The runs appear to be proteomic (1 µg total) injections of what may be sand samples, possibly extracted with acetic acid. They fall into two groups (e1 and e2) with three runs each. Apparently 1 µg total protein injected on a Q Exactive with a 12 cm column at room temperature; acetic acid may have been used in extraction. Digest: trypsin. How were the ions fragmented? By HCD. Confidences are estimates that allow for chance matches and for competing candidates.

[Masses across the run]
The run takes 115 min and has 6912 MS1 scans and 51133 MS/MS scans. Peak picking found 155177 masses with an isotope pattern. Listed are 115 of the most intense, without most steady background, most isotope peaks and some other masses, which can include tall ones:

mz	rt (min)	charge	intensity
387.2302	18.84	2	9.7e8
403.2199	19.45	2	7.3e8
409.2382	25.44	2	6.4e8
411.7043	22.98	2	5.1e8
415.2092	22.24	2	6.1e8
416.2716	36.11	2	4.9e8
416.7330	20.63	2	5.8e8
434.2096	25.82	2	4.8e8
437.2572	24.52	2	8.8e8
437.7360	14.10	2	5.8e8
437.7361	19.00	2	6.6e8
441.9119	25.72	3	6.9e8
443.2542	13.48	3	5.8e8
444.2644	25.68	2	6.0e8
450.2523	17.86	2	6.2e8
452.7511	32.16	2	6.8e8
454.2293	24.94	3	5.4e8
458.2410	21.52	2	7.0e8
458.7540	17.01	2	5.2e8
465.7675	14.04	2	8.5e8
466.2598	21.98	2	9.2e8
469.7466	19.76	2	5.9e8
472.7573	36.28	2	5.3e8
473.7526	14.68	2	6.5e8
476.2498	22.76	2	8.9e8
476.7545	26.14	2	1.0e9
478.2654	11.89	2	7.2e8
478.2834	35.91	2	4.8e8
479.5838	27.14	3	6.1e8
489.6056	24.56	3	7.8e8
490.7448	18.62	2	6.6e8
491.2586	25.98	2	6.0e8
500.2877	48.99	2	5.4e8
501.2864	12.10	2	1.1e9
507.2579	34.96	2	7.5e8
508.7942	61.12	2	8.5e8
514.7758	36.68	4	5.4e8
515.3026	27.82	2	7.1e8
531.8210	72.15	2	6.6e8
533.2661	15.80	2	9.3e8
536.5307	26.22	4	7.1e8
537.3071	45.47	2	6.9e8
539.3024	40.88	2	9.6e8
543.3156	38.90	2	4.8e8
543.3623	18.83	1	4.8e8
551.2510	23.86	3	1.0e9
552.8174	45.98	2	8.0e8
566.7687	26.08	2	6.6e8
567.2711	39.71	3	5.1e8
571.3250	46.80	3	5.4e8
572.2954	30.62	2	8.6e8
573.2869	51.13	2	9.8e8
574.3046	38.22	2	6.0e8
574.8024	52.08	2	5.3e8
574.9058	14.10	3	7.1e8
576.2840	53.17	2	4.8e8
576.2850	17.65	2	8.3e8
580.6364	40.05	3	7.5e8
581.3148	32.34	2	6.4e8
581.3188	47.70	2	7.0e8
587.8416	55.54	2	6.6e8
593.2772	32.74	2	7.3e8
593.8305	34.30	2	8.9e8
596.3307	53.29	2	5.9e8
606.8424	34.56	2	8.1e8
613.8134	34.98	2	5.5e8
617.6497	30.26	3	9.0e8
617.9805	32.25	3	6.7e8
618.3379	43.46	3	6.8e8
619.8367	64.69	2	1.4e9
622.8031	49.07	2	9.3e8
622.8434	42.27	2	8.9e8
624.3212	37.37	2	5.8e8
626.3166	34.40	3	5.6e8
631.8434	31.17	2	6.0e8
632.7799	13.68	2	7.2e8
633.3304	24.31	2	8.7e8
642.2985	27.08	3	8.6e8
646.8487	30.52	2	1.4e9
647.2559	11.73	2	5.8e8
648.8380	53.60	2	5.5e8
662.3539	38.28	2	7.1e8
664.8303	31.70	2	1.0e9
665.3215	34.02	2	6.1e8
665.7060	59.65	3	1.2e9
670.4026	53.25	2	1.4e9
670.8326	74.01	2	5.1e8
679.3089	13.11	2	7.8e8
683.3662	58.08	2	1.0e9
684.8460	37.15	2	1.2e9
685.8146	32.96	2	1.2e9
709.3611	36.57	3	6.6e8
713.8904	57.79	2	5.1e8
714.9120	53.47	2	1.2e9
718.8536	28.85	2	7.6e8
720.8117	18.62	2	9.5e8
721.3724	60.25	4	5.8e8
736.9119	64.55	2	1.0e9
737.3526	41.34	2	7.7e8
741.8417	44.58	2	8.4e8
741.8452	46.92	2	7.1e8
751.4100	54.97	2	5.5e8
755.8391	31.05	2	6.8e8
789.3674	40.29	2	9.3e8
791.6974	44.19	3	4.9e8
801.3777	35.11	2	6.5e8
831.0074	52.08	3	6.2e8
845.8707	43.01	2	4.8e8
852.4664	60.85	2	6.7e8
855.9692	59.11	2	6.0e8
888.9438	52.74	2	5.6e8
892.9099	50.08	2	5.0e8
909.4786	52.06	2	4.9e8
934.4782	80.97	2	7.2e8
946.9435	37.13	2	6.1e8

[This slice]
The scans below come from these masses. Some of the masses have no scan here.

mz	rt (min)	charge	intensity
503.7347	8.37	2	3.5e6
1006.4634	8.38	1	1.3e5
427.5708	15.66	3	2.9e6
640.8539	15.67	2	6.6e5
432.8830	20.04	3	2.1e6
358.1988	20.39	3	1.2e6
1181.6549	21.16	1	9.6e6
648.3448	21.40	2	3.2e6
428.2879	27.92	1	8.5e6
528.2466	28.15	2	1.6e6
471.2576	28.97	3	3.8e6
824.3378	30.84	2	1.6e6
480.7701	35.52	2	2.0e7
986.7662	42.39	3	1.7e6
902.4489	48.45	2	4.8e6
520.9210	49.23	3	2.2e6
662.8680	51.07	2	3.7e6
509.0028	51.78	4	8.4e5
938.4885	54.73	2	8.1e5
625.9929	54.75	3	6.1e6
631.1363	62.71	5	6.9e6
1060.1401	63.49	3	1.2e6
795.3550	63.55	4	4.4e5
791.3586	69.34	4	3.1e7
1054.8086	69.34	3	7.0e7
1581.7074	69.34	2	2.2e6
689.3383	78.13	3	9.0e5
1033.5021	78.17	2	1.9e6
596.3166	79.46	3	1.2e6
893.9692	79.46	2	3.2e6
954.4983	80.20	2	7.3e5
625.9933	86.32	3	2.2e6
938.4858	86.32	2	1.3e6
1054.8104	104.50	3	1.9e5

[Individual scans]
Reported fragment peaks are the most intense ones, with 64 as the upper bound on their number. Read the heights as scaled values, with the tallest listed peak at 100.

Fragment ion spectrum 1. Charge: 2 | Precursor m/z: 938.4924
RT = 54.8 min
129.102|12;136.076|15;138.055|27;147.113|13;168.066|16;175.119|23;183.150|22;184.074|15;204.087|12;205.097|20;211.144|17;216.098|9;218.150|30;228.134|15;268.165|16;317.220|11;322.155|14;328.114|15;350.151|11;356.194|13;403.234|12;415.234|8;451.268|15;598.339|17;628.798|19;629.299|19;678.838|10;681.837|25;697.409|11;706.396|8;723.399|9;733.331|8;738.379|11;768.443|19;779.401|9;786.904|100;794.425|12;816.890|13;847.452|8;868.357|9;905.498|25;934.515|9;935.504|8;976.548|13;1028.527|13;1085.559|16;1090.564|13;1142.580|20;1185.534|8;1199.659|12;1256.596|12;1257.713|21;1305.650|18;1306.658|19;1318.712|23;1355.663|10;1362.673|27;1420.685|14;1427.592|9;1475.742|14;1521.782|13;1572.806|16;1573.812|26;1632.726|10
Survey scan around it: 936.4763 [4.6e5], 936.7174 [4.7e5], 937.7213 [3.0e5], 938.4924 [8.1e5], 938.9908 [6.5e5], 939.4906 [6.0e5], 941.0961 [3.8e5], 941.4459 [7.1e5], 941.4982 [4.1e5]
Fragment assignments: {"y1+": 147.113, "y2+": 218.150, "y3+": 317.220, "y8+": 794.425, "y10+": 1028.527, "y11+": 1085.559, "y12+": 1142.580, "y13+": 1305.650, "y14+": 1362.673, "y14++": 681.837, "y15+": 1475.742, "y15++": 738.379, "y16+": 1572.806, "y16++": 786.904, "b2+": 205.097, "y1-H2O+": 129.102, "PLG internal": 268.165, "FMA internal": 350.151, "imm(Y)": 136.076, "y13+ M+1": 1306.658, "y16+ M+1": 1573.812}
What it could be: {"FGVPLGYGGPHAGFMAVAK": "good"}

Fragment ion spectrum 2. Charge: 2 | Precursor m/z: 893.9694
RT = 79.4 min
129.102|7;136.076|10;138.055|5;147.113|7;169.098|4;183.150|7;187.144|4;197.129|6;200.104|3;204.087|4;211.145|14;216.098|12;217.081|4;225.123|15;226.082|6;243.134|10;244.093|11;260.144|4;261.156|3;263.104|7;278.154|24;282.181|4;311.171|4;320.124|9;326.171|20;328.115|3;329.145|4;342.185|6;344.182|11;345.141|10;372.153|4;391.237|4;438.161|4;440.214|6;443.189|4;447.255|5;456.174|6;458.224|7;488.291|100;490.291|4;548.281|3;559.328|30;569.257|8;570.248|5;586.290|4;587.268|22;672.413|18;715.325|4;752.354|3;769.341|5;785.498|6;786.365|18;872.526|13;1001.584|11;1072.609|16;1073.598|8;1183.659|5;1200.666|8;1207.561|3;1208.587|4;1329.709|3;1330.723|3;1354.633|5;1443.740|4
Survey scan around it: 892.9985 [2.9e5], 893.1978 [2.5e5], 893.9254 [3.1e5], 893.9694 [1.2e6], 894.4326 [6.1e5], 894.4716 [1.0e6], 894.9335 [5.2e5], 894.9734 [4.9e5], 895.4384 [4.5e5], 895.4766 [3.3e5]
Fragment assignments: {"y1+": 147.113, "y2+": 278.154, "y3+": 391.237, "y4+": 488.291, "y5+": 559.328, "y6+": 672.413, "y7+": 785.498, "y8+": 872.526, "y10+": 1072.609, "y11+": 1200.666, "y12+": 1329.709, "y13+": 1443.740, "b2+": 243.134, "b3+": 344.182, "b4+": 458.224, "b5+": 587.268, "b6+": 715.325, "b7+": 786.365, "y1-H2O+": 129.102, "y2-H2O+": 260.144, "b2-H2O+": 225.123, "b3-H2O+": 326.171, "b4-H2O+": 440.214, "b5-H2O+": 569.257, "b5-NH3+": 570.248, "b7-NH3+": 769.341, "AP internal": 169.098, "PL-CO internal": 183.150, "QA internal": 200.104, "PL internal": 211.145, "TN internal": 216.098, "ES internal": 217.081, "NE-H2O internal": 226.082, "NE internal": 244.093, "LAP internal": 282.181, "EQA internal": 329.145, "PLM internal": 342.185, "TNE internal": 345.141, "NEQ internal": 372.153, "NEQA internal": 443.189, "y12+ M+1": 1330.723}
What it could be: {"[+42.0106]-SLTNEQAESILAPLMK": "firm"}

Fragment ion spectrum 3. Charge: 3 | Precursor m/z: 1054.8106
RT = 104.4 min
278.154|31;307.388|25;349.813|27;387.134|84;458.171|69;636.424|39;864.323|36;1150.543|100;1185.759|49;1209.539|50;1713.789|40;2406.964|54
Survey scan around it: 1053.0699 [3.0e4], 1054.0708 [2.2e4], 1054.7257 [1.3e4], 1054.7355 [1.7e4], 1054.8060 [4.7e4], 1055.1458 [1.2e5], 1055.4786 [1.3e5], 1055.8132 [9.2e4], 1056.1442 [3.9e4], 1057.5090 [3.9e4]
Fragment assignments: {"y2+": 278.154, "b3+": 387.134, "b4+": 458.171}
What it could be: {"C[+57.0215]PEAMFQPSFLGMESAGIHETSYNSIMK": "tentative"}

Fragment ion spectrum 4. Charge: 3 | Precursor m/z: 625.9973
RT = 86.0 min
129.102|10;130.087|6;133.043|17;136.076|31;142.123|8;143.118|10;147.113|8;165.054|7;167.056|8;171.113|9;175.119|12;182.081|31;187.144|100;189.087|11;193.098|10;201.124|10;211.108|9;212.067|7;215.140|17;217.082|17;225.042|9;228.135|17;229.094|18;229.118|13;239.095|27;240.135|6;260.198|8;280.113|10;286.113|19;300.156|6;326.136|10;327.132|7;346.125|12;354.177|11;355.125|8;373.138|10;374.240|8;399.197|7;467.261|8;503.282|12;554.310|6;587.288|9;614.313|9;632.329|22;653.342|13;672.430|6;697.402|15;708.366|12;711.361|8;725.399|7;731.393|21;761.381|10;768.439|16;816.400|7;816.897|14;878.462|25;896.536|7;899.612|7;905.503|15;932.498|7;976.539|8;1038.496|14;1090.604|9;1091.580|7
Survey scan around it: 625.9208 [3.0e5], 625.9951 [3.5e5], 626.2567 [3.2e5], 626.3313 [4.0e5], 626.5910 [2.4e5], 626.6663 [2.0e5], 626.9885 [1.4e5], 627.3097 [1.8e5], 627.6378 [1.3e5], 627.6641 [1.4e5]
Fragment assignments: {"y1+": 147.113, "y2+": 260.198, "y3+": 374.240, "y4+": 503.282, "y5+": 632.329, "y6+": 731.393, "y7+": 878.462, "y8+": 1038.496, "b2+": 229.094, "b3+": 286.113, "b4+": 399.197, "b8+": 725.399, "y1-H2O+": 129.102, "y1-NH3+": 130.087, "y5-H2O+": 614.313, "b2-NH3+": 212.067, "b8-NH3+": 708.366, "a8+": 697.402, "GLG internal": 228.135, "EEN-H2O internal": 355.125, "EEN internal": 373.138, "imm(C(cam))": 133.043}
What it could be: {"NNGIVGLGLC[+57.0215]FVEENLK": "firm"}

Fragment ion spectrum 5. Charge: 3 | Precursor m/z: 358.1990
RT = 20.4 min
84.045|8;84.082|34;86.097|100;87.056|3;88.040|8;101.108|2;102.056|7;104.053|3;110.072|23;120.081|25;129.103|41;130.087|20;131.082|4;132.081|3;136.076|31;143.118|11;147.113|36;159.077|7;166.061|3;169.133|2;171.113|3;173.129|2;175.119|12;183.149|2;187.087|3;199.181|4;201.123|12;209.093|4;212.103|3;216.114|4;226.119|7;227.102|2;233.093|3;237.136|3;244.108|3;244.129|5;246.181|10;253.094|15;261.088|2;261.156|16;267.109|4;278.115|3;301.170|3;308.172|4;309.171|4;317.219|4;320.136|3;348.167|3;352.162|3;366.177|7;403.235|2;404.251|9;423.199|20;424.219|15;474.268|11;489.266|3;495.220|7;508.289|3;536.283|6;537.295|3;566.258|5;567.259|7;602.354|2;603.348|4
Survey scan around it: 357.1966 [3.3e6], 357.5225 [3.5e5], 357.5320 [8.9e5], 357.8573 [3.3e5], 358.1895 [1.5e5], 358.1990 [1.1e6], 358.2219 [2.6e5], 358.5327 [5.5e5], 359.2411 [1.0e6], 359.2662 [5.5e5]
Fragment assignments: {"y1+": 147.113, "y2+": 261.156, "y2++": 131.082, "y3+": 424.219, "b2+": 171.113, "b3+": 308.172, "b4+": 423.199, "b4++": 212.103, "b5+": 536.283, "y1-H2O+": 129.103, "y1-NH3+": 130.087, "y2-NH3+": 244.129, "a2+": 143.118, "a5+": 508.289, "VH internal": 237.136, "HD internal": 253.094, "YN internal": 278.115, "VHD internal": 352.162, "imm(K-NH3)": 84.082, "imm(L/I)": 86.097, "imm(N)": 87.056, "imm(D)": 88.040, "imm(K)": 101.108, "imm(H)": 110.072, "imm(Y)": 136.076}
What it could be: {"AVHDILYNK": "firm"}
Further peaks fit a co-eluting peptide: DIHEAVSAVK, 3+, precursor 356.86. Ions: y2+ 246.181, y3+ 317.219, b3+ 366.177, y4+ 404.251, b4+ 495.220, b5+ 566.258

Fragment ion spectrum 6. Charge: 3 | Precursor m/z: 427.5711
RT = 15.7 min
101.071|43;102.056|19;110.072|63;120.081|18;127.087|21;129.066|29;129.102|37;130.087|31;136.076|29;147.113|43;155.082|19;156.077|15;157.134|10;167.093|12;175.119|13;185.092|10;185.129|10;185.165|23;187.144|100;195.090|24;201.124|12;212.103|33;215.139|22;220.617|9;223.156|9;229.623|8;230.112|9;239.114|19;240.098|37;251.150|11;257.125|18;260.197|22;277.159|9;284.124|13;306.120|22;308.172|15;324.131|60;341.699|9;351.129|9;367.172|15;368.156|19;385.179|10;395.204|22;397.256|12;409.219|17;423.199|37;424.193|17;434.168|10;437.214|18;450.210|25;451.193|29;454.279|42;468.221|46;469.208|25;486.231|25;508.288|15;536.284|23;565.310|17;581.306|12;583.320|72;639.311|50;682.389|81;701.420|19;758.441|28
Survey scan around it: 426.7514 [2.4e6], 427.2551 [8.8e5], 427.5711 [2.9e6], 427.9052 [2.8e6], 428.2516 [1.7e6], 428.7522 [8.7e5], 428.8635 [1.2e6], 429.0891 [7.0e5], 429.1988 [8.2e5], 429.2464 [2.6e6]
Fragment assignments: {"y1+": 147.113, "y2+": 260.197, "y3+": 397.256, "y4+": 454.279, "y5+": 583.320, "y6+": 682.389, "y6++": 341.699, "b2+": 257.125, "b3+": 385.179, "b4+": 486.231, "y1-H2O+": 129.102, "y1-NH3+": 130.087, "y5-H2O+": 565.310, "b2-H2O+": 239.114, "b2-NH3+": 240.098, "b3-H2O+": 367.172, "b3-NH3+": 368.156, "b4-H2O+": 468.221, "b4-NH3+": 469.208, "b5-H2O+": 581.306, "a1+": 101.071, "GH-CO internal": 167.093, "TI-CO internal": 187.144, "GH internal": 195.090, "QT-H2O internal": 212.103, "TI internal": 215.139, "HI-CO internal": 223.156, "QT internal": 230.112, "HI internal": 251.150, "EGH-H2O internal": 306.120, "GHI internal": 308.172, "EGH internal": 324.131, "VEGH internal": 423.199, "EGHI internal": 437.214, "imm(E)": 102.056, "imm(H)": 110.072}
What it could be: {"QQQTIVEGHIK": "firm"}

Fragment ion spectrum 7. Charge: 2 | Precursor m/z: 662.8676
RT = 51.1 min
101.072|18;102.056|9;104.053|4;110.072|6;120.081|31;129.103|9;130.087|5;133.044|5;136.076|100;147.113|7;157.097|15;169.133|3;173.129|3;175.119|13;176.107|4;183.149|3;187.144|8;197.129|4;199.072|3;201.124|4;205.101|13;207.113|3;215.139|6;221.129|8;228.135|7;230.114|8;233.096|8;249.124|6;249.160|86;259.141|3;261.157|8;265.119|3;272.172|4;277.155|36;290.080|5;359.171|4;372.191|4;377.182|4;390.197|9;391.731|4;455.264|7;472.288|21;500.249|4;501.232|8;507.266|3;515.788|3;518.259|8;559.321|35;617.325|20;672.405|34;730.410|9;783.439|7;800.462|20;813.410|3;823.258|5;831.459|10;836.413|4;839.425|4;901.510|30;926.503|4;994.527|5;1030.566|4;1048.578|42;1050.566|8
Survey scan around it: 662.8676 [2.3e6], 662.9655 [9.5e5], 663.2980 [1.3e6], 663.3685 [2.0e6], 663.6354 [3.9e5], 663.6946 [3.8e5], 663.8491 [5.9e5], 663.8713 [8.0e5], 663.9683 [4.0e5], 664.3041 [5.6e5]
Fragment assignments: {"y1+": 175.119, "y4+": 472.288, "y5+": 559.321, "y6+": 672.405, "y7+": 800.462, "y8+": 901.510, "y9+": 1048.578, "b2+": 277.155, "y4-NH3+": 455.264, "y7-NH3+": 783.439, "y7-H2O++": 391.731, "y9-H2O+": 1030.566, "y9-H2O++": 515.788, "b2-H2O+": 259.141, "b4-H2O+": 507.266, "b7-NH3+": 836.413, "a2+": 249.160, "PV-CO internal": 169.133, "LS-CO internal": 173.129, "PV internal": 197.129, "LS internal": 201.124, "FT-CO internal": 221.129, "TQ internal": 230.114, "FT internal": 249.124, "FTQ-H2O internal": 359.171, "FTQ internal": 377.182, "imm(Q)": 101.072, "imm(F)": 120.081, "imm(Y)": 136.076}
What it could be: {"YIFTQLSPVTR": "firm"}
Further peaks fit a co-eluting peptide: TMEGDC[+57.0215]EVAYTIVQEGGK, 3+, precursor 662.97. Ions: y1+ 147.113, b2+ 233.096, y3+ 261.157, y4+ 390.197, y5+ 518.259, y6+ 617.325, y7+ 730.410, b7+ 823.258, y8+ 831.459, y9+ 994.527

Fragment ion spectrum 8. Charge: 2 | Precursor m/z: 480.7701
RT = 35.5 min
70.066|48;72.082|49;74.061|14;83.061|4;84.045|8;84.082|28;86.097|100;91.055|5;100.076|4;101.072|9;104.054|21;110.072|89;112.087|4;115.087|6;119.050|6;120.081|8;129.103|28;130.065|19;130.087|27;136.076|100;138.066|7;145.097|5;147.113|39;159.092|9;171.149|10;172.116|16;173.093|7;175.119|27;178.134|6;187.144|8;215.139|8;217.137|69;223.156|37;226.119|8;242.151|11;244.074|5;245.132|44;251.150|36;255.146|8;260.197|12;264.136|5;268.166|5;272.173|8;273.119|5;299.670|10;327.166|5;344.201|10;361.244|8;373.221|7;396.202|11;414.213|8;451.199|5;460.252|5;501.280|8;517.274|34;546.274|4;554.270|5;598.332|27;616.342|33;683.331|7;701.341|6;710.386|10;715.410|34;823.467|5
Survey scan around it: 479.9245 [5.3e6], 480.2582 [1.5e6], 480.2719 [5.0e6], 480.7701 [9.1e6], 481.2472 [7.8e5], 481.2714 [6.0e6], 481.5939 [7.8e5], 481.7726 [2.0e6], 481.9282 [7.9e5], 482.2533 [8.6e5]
Fragment assignments: {"y1+": 147.113, "y2+": 260.197, "y3+": 361.244, "y5+": 710.386, "y6+": 823.467, "b2+": 251.150, "b3+": 414.213, "b5+": 701.341, "y1-H2O+": 129.103, "y1-NH3+": 130.087, "b3-H2O+": 396.202, "b5-H2O+": 683.331, "a2+": 223.156, "TL-CO internal": 187.144, "TL internal": 215.139, "YWT internal": 451.199, "imm(T)": 74.061, "imm(K-NH3)": 84.082, "imm(L/I)": 86.097, "imm(H)": 110.072, "imm(Y)": 136.076, "imm(W)": 159.092}
What it could be: {"HLYWTLK": "firm"}

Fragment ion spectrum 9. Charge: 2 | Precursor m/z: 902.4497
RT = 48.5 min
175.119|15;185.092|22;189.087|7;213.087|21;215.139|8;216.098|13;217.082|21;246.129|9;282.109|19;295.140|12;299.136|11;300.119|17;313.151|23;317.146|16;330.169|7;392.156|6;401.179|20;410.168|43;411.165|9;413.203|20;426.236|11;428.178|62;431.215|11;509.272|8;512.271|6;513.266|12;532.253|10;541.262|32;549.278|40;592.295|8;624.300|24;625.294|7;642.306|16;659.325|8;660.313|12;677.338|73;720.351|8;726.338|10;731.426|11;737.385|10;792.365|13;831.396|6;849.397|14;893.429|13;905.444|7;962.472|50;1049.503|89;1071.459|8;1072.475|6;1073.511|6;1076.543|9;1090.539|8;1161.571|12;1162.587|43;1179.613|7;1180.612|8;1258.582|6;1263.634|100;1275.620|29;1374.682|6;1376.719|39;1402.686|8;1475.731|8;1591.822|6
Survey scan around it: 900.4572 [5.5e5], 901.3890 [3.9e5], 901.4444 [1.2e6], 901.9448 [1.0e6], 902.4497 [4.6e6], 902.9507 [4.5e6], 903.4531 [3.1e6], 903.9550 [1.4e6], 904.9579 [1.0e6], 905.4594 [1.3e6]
Fragment assignments: {"y1+": 175.119, "y4+": 549.278, "y5+": 677.338, "y6+": 792.365, "y7+": 905.444, "y8+": 962.472, "y9+": 1049.503, "y10+": 1162.587, "y11+": 1263.634, "y12+": 1376.719, "y14+": 1591.822, "b2+": 213.087, "b3+": 300.119, "b4+": 428.178, "b5+": 541.262, "b6+": 642.306, "y4-NH3+": 532.253, "y5-NH3+": 660.313, "b3-H2O+": 282.109, "b4-H2O+": 410.168, "b6-H2O+": 624.300, "b7-H2O+": 737.385, "a2+": 185.092, "a5+": 513.266, "IT internal": 215.139, "SQ internal": 216.098, "PSQ-H2O internal": 295.140, "PSQ internal": 313.151, "PSQI internal": 426.236}
What it could be: {"DPSQITISGLDQPNYR": "firm"}
Further peaks fit a co-eluting peptide: SEITVNAQLEQSTEQK, 2+, precursor 902.95. Ions: b2+ 217.082, b3+ 330.169, b4+ 431.215, y5+ 592.295, y6+ 720.351, y7+ 849.397, y9+ 1090.539, y10+ 1161.571, y11+ 1275.620, y12+ 1374.682, y13+ 1475.731

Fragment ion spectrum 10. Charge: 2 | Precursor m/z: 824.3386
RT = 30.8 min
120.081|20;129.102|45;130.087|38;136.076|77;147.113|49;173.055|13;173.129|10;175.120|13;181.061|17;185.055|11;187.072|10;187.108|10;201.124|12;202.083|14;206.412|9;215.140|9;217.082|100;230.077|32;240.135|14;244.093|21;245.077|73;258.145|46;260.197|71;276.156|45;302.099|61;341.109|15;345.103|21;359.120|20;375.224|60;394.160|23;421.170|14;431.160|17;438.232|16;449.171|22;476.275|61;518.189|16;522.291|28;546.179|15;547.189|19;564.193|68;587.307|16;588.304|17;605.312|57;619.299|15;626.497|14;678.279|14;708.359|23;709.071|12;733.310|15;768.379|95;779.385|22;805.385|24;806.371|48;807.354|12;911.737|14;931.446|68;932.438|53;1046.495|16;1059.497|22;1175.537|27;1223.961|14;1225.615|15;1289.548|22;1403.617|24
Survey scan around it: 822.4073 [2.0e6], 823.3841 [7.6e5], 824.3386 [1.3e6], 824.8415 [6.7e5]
Fragment assignments: {"y1+": 147.113, "y2+": 276.156, "y3+": 375.224, "y4+": 476.275, "y5+": 605.312, "y6+": 768.379, "y7+": 931.446, "y8+": 1059.497, "y10+": 1289.548, "b2+": 245.077, "b3+": 359.120, "y1-H2O+": 129.102, "y1-NH3+": 130.087, "y2-H2O+": 258.145, "y5-H2O+": 587.307, "b3-H2O+": 341.109, "a2+": 217.082, "TV-CO internal": 173.129, "TV internal": 201.124, "ND-CO internal": 202.083, "ND internal": 230.077, "EN internal": 244.093, "NDD internal": 345.103, "YET internal": 394.160, "imm(Y)": 136.076}
What it could be: {"DENDDQYYETVEK": "firm"}

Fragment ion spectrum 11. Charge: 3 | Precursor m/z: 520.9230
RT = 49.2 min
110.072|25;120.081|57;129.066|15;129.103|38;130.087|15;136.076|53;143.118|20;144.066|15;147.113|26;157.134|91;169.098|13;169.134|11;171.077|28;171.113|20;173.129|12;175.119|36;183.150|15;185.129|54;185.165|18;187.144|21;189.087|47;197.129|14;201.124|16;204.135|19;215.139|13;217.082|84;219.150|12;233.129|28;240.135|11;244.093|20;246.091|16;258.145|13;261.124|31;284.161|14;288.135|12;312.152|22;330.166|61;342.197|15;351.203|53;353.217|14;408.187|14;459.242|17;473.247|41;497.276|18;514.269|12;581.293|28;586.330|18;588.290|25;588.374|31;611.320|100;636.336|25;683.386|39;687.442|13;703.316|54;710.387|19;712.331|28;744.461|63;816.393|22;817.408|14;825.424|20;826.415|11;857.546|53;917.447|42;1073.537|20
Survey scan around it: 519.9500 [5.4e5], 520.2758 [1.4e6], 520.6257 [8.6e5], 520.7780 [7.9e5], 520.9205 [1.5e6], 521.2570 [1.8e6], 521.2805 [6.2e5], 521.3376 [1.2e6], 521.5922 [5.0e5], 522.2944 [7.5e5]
Fragment assignments: {"y1+": 175.119, "y3+": 459.242, "y4+": 588.290, "y5+": 703.316, "y6+": 816.393, "y7+": 917.447, "y9+": 1073.537, "b2+": 246.091, "imm(H)": 110.072, "imm(F)": 120.081}
What it could be: {"MNELGVTIDEFHR": "firm"}
Further peaks fit a co-eluting peptide: TDLVPYFGK, 2+, precursor 520.28. Ions: y1+ 147.113, y2+ 204.135, b2+ 217.082, b3+ 330.166, y3+ 351.203, y4+ 514.269, y5+ 611.320, y6+ 710.387

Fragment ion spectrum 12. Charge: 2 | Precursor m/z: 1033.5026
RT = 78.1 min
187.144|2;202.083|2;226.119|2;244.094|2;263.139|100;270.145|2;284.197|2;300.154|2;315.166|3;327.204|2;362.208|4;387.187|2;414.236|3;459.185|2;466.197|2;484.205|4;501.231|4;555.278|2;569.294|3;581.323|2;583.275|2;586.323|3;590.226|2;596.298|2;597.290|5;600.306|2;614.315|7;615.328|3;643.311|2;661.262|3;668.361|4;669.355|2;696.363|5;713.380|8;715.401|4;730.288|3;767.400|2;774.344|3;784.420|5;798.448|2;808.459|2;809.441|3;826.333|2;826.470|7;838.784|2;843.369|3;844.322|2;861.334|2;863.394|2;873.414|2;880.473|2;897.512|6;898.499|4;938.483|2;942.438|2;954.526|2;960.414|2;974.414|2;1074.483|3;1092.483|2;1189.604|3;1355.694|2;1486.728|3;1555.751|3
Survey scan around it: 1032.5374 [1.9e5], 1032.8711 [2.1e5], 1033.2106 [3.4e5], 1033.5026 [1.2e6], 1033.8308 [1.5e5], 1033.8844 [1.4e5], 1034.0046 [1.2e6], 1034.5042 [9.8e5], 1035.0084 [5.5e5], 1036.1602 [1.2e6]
Fragment assignments: {"y2+": 263.139, "y3+": 362.208, "b3+": 300.154, "b4+": 387.187, "b5+": 501.231, "b6+": 614.315, "b7+": 713.380, "b8+": 826.470, "b9+": 897.512, "b10+": 954.526, "b14+": 1355.694, "b15+": 1486.728, "b5-NH3+": 484.205, "b6-H2O+": 596.298, "b6-NH3+": 597.290, "b7-NH3+": 696.363, "b8-H2O+": 808.459, "b8-NH3+": 809.441, "b9-NH3+": 880.473, "b16-H2O+": 1555.751, "a6+": 586.323, "SN internal": 202.083, "EN internal": 244.094, "VLA internal": 284.197, "SNI internal": 315.166, "NIV internal": 327.204, "SNIV internal": 414.236}
What it could be: {"LGESNIVLAGGTENMSMVPF": "firm"}

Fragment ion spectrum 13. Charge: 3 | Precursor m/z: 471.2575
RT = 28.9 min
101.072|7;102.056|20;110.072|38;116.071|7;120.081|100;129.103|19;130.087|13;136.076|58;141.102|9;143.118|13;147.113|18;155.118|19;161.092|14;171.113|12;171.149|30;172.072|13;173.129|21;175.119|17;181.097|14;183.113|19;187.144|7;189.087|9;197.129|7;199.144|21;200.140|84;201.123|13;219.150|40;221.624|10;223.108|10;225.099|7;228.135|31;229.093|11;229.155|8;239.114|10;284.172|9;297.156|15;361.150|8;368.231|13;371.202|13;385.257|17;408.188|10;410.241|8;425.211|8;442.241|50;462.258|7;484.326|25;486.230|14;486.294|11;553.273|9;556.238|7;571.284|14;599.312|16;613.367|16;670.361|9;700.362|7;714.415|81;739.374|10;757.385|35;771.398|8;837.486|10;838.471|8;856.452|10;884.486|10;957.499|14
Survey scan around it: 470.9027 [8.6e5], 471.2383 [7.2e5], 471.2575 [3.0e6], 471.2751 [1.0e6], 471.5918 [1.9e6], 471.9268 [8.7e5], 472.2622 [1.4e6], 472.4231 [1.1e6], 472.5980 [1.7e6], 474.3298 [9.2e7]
Fragment assignments: {"y1+": 147.113, "y2+": 284.172, "y3+": 371.202, "y4+": 486.230, "y5+": 599.312, "y6+": 700.362, "y7+": 757.385, "y8+": 856.452, "y9+": 957.499, "b2+": 171.113, "y1-H2O+": 129.103, "y1-NH3+": 130.087, "y7-H2O+": 739.374, "a2+": 143.118, "imm(H)": 110.072}
What it could be: {"LGNGLTVGTIDSHK": "firm"}

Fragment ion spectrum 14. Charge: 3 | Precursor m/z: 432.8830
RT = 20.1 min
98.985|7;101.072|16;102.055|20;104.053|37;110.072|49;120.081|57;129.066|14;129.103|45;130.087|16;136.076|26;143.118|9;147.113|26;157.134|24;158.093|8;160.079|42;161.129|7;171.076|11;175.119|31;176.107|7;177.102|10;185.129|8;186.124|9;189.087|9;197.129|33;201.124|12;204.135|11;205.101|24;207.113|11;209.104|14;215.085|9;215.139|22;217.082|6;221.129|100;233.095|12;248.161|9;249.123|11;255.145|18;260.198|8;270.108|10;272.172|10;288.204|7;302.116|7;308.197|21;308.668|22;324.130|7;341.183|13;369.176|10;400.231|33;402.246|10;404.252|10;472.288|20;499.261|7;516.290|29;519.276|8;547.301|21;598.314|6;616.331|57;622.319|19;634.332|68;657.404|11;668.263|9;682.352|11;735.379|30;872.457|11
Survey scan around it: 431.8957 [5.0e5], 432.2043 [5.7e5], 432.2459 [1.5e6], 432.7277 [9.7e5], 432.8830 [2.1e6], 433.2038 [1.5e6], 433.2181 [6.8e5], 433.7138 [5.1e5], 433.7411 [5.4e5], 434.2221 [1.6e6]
Fragment assignments: {"y1+": 175.119, "y2+": 288.204, "y3+": 402.246, "y4+": 516.290, "y7+": 872.457, "b2+": 217.082, "b6+": 668.263, "y1-NH3+": 158.093, "y4-NH3+": 499.261, "b3-H2O+": 270.108, "a2+": 189.087, "imm(E)": 102.055, "imm(H)": 110.072}
What it could be: {"TDAHNELNNLR": "good"}
Further peaks fit a co-eluting peptide: MTSFGAPR, 2+, precursor 433.72. Ions: b2+ 233.095, y2+ 272.172, y4+ 400.231, y5+ 547.301, y6+ 634.332, y7+ 735.379

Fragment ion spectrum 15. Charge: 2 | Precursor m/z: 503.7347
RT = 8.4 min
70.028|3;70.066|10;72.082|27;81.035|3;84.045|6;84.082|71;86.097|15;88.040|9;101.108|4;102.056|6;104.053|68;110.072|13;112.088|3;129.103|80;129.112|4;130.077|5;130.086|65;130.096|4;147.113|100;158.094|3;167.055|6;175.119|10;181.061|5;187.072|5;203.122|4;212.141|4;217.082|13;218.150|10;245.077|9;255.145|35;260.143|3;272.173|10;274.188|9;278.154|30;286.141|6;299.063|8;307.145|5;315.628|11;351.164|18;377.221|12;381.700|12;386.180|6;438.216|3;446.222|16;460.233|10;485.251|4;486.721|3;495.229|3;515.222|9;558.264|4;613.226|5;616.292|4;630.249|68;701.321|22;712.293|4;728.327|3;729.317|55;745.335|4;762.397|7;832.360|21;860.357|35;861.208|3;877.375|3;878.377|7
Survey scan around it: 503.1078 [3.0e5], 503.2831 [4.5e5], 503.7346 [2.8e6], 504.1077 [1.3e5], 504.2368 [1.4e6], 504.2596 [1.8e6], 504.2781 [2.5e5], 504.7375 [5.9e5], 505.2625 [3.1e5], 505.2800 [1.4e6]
Fragment assignments: {"y1+": 147.113, "y2+": 278.154, "y3+": 377.221, "y6+": 762.397, "y6++": 381.700, "y7++": 446.222, "b2+": 245.077, "b4+": 515.222, "b5+": 630.249, "b5++": 315.628, "b6+": 729.317, "b7+": 860.357, "y1-H2O+": 129.103, "y1-NH3+": 130.086, "y2-H2O+": 260.143, "b5-NH3+": 613.226, "b6-NH3+": 712.293, "a1+": 88.040, "a2+": 217.082, "a6+": 701.321, "a7+": 832.360, "NRD internal": 386.180, "NRDV internal": 485.251, "imm(V)": 72.082, "imm(E-H2O)": 84.045, "imm(K-NH3)": 84.082, "imm(K)": 101.108, "imm(E)": 102.056, "imm(M)": 104.053, "imm(R-NH3)": 112.088, "imm(R)": 129.112}
What it could be: {"DENRDVMK": "firm"}

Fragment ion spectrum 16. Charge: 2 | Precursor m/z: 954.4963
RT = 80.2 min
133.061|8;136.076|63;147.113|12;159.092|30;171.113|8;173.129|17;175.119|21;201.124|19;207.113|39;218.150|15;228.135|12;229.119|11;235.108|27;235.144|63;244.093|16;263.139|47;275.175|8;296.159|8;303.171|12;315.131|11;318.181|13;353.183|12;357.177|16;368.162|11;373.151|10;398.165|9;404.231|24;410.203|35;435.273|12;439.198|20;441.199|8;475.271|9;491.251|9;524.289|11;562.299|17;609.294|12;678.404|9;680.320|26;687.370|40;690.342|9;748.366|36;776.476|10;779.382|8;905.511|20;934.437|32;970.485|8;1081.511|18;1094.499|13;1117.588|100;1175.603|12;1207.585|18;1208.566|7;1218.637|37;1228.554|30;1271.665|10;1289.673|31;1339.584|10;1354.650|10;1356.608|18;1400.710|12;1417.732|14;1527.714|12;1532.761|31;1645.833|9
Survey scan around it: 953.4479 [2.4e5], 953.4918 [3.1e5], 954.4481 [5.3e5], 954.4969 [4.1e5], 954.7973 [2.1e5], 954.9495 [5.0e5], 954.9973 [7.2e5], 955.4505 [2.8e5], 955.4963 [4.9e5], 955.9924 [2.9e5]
Fragment assignments: {"y1+": 175.119, "y3+": 435.273, "y7+": 905.511, "y9+": 1117.588, "y10+": 1218.637, "y11+": 1289.673, "y12+": 1417.732, "y13+": 1532.761, "y14+": 1645.833, "b2+": 263.139, "b4+": 491.251, "b6+": 690.342, "y11-H2O+": 1271.665, "y12-NH3+": 1400.710, "a2+": 235.144, "DQA internal": 315.131, "IDQ internal": 357.177, "PDEV internal": 441.199, "imm(Y)": 136.076}
What it could be: {"YVIDQATPDEVLEFLR": "firm"}

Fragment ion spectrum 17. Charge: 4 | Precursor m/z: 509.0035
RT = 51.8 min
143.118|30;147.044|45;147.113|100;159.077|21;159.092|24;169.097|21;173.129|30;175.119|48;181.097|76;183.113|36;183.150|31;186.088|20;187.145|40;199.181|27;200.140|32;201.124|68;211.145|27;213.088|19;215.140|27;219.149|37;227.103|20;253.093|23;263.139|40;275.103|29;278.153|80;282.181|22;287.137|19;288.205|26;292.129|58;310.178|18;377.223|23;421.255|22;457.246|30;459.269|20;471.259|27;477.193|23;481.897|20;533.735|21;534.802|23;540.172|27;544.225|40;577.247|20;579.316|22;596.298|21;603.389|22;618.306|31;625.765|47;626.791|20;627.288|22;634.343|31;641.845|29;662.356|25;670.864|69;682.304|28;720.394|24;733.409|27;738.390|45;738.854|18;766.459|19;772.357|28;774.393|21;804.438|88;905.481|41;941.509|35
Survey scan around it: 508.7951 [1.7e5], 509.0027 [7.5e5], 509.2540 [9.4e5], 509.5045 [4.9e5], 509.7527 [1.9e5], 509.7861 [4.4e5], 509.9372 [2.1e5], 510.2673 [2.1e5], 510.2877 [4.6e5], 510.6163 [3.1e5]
Fragment assignments: {"y1+": 147.113, "y2+": 278.153, "y3+": 377.223, "y5+": 603.389, "y6+": 766.459, "b2+": 292.129, "b13++": 772.357, "b2-NH3+": 275.103, "b11-NH3++": 625.765}
What it could be: {"YQVSIHDN[+0.9840]GDHYLLVMK": "fair", "YQVSIHDNGDHYLLVMK selected as M+1": "speculative"}

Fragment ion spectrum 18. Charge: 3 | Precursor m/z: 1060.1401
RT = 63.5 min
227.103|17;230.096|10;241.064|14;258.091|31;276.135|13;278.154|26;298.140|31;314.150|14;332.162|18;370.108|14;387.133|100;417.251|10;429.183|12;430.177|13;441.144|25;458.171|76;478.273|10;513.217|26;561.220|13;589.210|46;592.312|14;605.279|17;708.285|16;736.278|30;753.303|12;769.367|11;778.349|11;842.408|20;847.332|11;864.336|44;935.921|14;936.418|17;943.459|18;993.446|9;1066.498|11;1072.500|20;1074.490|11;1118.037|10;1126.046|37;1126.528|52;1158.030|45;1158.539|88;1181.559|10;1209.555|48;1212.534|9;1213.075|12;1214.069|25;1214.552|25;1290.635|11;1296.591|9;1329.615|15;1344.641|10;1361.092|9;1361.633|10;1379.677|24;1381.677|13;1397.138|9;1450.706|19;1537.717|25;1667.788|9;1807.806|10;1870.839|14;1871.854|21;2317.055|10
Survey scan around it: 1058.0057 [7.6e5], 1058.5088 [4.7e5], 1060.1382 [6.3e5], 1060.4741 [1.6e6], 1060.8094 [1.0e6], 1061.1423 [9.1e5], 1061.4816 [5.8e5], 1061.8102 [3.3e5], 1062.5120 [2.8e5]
Fragment assignments: {"y2+": 278.154, "y4+": 478.273, "y5+": 592.312, "y7+": 842.408, "y8+": 943.459, "y9+": 1072.500, "y10+": 1209.555, "y10++": 605.279, "y12+": 1379.677, "y13+": 1450.706, "y14+": 1537.717, "y14++": 769.367, "y17+": 1870.839, "y17++": 935.921, "y21++": 1158.030, "b2+": 258.091, "b3+": 387.133, "b4+": 458.171, "b5+": 589.210, "b6+": 736.278, "b7+": 864.336, "b22++": 1212.534, "y12-H2O+": 1361.633, "y21-CH4SO++": 1126.046, "y22-H2O++": 1213.075, "a2+": 230.096, "a4+": 430.177, "a5+": 561.220, "a6+": 708.285, "PE internal": 227.103, "FQ internal": 276.135, "PEA internal": 298.140, "PSF-H2O internal": 314.150, "PSF internal": 332.162, "PEAM internal": 429.183, "y17++ M+1": 936.418, "y21++ M+1": 1158.539, "y17+ M+1": 1871.854}
What it could be: {"C[+57.0215]PEAMFQPSFLGM[+15.9949]ESAGIHETSYNSIMK": "firm"}

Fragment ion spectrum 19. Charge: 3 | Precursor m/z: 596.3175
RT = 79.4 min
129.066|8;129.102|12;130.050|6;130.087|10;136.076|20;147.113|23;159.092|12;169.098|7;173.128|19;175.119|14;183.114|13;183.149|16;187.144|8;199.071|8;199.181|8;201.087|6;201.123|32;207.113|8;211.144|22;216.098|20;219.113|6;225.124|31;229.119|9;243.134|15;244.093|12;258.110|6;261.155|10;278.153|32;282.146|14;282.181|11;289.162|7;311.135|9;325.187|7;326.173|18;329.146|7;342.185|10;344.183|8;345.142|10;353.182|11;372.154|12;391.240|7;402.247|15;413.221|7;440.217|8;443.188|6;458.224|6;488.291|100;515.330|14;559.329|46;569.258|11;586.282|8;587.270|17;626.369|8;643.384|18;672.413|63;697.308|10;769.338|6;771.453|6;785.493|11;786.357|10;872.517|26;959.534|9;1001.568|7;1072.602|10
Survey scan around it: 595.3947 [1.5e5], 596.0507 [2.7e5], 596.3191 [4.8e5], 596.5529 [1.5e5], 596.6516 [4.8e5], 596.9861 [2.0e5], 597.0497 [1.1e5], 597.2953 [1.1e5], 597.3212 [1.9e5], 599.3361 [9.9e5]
The same neutral mass as scan 2, at another charge and at about the same time. The peaks in common include that scan's y2+, y3+, y4+, y5+, y6+, y7+, y8+ and y10+.
Fragment assignments: {"y1+": 147.113, "y2+": 278.153, "y3+": 391.240, "y4+": 488.291, "y5+": 559.329, "y6+": 672.413, "y7+": 785.493, "y8+": 872.517, "y9+": 1001.568, "y10+": 1072.602, "b1+": 130.050, "b2+": 243.134, "b3+": 344.183, "b4+": 458.224, "b5+": 587.270, "b7+": 786.357, "y1-H2O+": 129.102, "y1-NH3+": 130.087, "b2-H2O+": 225.124, "b3-H2O+": 326.173, "b4-H2O+": 440.217, "b5-H2O+": 569.258, "b6-H2O+": 697.308, "b7-NH3+": 769.338, "AP internal": 169.098, "SI-CO internal": 173.128, "SI-H2O internal": 183.114, "PL-CO internal": 183.149, "AE internal": 201.087, "SI internal": 201.123, "PL internal": 211.144, "TN internal": 216.098, "NE internal": 244.093, "EQ internal": 258.110, "LAP internal": 282.181, "EQA-H2O internal": 311.135, "EQA internal": 329.146, "PLM internal": 342.185, "TNE internal": 345.142, "NEQ internal": 372.154, "APLM internal": 413.221, "NEQA internal": 443.188}
What it could be: {"[+42.0106]-SLTNEQAESILAPLMK": "firm"}

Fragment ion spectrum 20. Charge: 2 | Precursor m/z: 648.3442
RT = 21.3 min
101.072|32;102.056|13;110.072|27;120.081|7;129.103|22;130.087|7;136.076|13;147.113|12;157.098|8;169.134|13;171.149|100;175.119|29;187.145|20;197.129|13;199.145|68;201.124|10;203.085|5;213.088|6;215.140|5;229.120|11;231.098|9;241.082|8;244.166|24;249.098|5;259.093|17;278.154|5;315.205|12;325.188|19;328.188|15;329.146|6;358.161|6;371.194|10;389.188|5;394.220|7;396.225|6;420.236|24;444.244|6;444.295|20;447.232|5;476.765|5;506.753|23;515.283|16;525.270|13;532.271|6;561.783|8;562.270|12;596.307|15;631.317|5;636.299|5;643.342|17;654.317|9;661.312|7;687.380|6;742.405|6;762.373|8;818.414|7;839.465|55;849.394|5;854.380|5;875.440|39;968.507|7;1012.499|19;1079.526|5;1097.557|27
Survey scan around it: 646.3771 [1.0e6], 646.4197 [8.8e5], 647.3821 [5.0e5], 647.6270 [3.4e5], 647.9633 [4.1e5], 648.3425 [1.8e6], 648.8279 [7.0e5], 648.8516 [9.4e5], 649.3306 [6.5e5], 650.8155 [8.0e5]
Fragment assignments: {"y1+": 147.113, "y2+": 244.166, "y3+": 315.205, "y4+": 444.244, "y5+": 515.283, "y6+": 643.342, "y7+": 742.405, "y8+": 839.465, "y8++": 420.236, "y9+": 968.507, "y10+": 1097.557, "b2+": 199.145, "b3+": 328.188, "y1-H2O+": 129.103, "y1-NH3+": 130.087, "a2+": 171.149, "PV-CO internal": 169.134, "PV internal": 197.129, "VE-CO internal": 201.124, "VE internal": 229.120, "EE-CO internal": 231.098, "EE-H2O internal": 241.082, "EE internal": 259.093, "PVQ internal": 325.188, "QAE internal": 329.146, "VEE internal": 358.161, "PVQA internal": 396.225, "PVQAE internal": 525.270, "PVQAEA internal": 596.307, "imm(Q)": 101.072, "imm(E)": 102.056}
What it could be: {"VVEEPVQAEAPK": "good"}

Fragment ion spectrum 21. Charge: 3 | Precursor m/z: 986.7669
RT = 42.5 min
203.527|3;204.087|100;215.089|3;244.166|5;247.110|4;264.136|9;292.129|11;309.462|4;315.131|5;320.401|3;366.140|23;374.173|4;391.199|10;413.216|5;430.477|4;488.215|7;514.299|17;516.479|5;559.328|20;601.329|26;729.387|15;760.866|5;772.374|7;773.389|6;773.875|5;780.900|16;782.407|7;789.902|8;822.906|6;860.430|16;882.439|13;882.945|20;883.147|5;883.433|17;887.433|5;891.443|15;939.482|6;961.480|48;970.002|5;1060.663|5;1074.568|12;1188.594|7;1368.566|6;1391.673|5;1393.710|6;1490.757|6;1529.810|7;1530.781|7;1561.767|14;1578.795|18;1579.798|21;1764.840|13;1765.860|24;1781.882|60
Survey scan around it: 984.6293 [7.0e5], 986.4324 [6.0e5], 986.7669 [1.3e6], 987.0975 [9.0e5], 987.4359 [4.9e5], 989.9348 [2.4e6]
Fragment assignments: {"y4+": 514.299, "y5+": 601.329, "y6+": 729.387, "y7+": 860.430, "y8+": 961.480, "y9+": 1074.568, "y10+": 1188.594, "b2+": 292.129, "b3+": 391.199, "b3-NH3+": 374.173, "b4-NH3+": 488.215, "a2+": 264.136, "HexNAc": 204.087, "HexHexNAc": 366.140, "Y0++": 789.902, "Y1++": 891.443, "Y0+": 1578.795, "Y1+": 1781.882, "Y0+ M+1": 1579.798}
What it could be: {"QYVN[+1378.4757]ITMQSPIER selected as M+1": "good"}

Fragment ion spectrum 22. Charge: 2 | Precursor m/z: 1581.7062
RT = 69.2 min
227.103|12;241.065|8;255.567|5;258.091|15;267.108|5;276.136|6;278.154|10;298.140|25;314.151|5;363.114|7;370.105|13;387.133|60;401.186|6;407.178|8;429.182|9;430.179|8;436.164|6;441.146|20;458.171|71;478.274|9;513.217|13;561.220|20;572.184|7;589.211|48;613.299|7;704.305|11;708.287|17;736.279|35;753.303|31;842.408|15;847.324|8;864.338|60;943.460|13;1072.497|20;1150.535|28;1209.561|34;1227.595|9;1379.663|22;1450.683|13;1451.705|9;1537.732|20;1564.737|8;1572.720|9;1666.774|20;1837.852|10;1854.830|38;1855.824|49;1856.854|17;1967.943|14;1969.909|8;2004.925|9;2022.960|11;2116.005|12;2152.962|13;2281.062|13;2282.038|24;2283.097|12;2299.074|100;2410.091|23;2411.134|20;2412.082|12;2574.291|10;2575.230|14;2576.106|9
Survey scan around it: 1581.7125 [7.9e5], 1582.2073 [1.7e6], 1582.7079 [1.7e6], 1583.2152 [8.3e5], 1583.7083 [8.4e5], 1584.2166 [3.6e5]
Against scan 18, this peptide measures about 16.00 Da lighter. Recurring here: that scan's y2+, y4+, y7+, y8+, y9+, y10+, y12+ and y14+. Moved by the same mass: scan 18's y17+ to 1854.830.
Fragment assignments: {"y2+": 278.154, "y4+": 478.274, "y7+": 842.408, "y8+": 943.460, "y9+": 1072.497, "y10+": 1209.561, "y12+": 1379.663, "y14+": 1537.732, "y15+": 1666.774, "y17+": 1854.830, "y21+": 2299.074, "b2+": 258.091, "b3+": 387.133, "b4+": 458.171, "b5+": 589.211, "b6+": 736.279, "b7+": 864.338, "y21-H2O+": 2281.062, "y21-NH3+": 2282.038, "y22-NH3+": 2410.091, "a5+": 561.220, "a6+": 708.287, "PE internal": 227.103, "HE internal": 267.108, "FQ internal": 276.136, "PEA internal": 298.140, "MFQ internal": 407.178, "PEAM internal": 429.182, "PEAMFQ internal": 704.305, "y17+ M+1": 1855.824}
What it could be: {"C[+57.0215]PEAMFQPSFLGMESAGIHETSYNSIMK": "firm"}

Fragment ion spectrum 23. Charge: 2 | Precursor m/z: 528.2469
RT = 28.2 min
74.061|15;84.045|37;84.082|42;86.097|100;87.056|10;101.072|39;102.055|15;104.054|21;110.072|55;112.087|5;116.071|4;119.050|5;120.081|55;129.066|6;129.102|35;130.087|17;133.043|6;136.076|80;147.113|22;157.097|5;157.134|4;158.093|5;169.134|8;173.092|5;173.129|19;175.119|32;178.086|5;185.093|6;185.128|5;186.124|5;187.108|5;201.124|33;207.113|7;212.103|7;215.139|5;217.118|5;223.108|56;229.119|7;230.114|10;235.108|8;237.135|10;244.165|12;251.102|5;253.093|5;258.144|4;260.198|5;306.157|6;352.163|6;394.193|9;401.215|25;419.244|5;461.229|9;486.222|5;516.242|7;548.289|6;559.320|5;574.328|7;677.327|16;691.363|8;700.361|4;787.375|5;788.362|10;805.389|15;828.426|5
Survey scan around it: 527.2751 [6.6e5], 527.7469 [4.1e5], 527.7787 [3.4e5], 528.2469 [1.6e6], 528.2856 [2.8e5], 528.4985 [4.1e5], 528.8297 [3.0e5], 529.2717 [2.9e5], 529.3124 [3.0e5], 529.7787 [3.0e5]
Fragment assignments: {"y1+": 175.119, "y2+": 306.157, "y3+": 419.244, "y4+": 548.289, "y5+": 677.327, "y6+": 805.389, "b2+": 251.102, "y1-NH3+": 158.093, "y6-H2O+": 787.375, "y6-NH3+": 788.362, "y6-H2O++": 394.193, "a2+": 223.108, "imm(E-H2O)": 84.045, "imm(L/I)": 86.097, "imm(Q)": 101.072, "imm(E)": 102.055, "imm(M)": 104.054, "imm(R-NH3)": 112.087, "imm(Y)": 136.076}
What it could be: {"SYQEELMR": "firm"}

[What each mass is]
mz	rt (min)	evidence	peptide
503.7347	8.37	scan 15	DENRDVMK
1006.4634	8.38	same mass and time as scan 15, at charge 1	DENRDVMK
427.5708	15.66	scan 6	QQQTIVEGHIK
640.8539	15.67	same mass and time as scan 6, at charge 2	QQQTIVEGHIK
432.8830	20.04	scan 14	TDAHNELNNLR
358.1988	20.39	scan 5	AVHDILYNK
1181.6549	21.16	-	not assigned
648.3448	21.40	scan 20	VVEEPVQAEAPK
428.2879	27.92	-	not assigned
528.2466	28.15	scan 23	SYQEELMR
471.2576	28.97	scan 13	LGNGLTVGTIDSHK
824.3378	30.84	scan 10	DENDDQYYETVEK
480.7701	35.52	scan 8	HLYWTLK
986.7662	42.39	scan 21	QYVN[+1378.4757]ITMQSPIER selected as M+1
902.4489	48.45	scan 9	DPSQITISGLDQPNYR
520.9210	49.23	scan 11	MNELGVTIDEFHR
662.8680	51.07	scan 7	YIFTQLSPVTR
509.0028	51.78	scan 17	YQVSIHDN[+0.9840]GDHYLLVMK (uncertain)
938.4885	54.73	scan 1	FGVPLGYGGPHAGFMAVAK
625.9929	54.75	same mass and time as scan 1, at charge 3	FGVPLGYGGPHAGFMAVAK
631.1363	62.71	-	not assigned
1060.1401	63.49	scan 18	C[+57.0215]PEAMFQPSFLGM[+15.9949]ESAGIHETSYNSIMK
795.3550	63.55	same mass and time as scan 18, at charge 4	C[+57.0215]PEAMFQPSFLGM[+15.9949]ESAGIHETSYNSIMK
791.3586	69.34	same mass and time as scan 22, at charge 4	C[+57.0215]PEAMFQPSFLGMESAGIHETSYNSIMK
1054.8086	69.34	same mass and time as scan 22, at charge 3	C[+57.0215]PEAMFQPSFLGMESAGIHETSYNSIMK
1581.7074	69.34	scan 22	C[+57.0215]PEAMFQPSFLGMESAGIHETSYNSIMK
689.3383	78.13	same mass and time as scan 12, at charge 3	LGESNIVLAGGTENMSMVPF
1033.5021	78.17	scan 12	LGESNIVLAGGTENMSMVPF
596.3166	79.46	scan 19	[+42.0106]-SLTNEQAESILAPLMK
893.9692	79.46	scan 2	[+42.0106]-SLTNEQAESILAPLMK
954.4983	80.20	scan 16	YVIDQATPDEVLEFLR
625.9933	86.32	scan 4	NNGIVGLGLC[+57.0215]FVEENLK
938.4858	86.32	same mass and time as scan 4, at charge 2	NNGIVGLGLC[+57.0215]FVEENLK
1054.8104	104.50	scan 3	C[+57.0215]PEAMFQPSFLGMESAGIHETSYNSIMK (uncertain)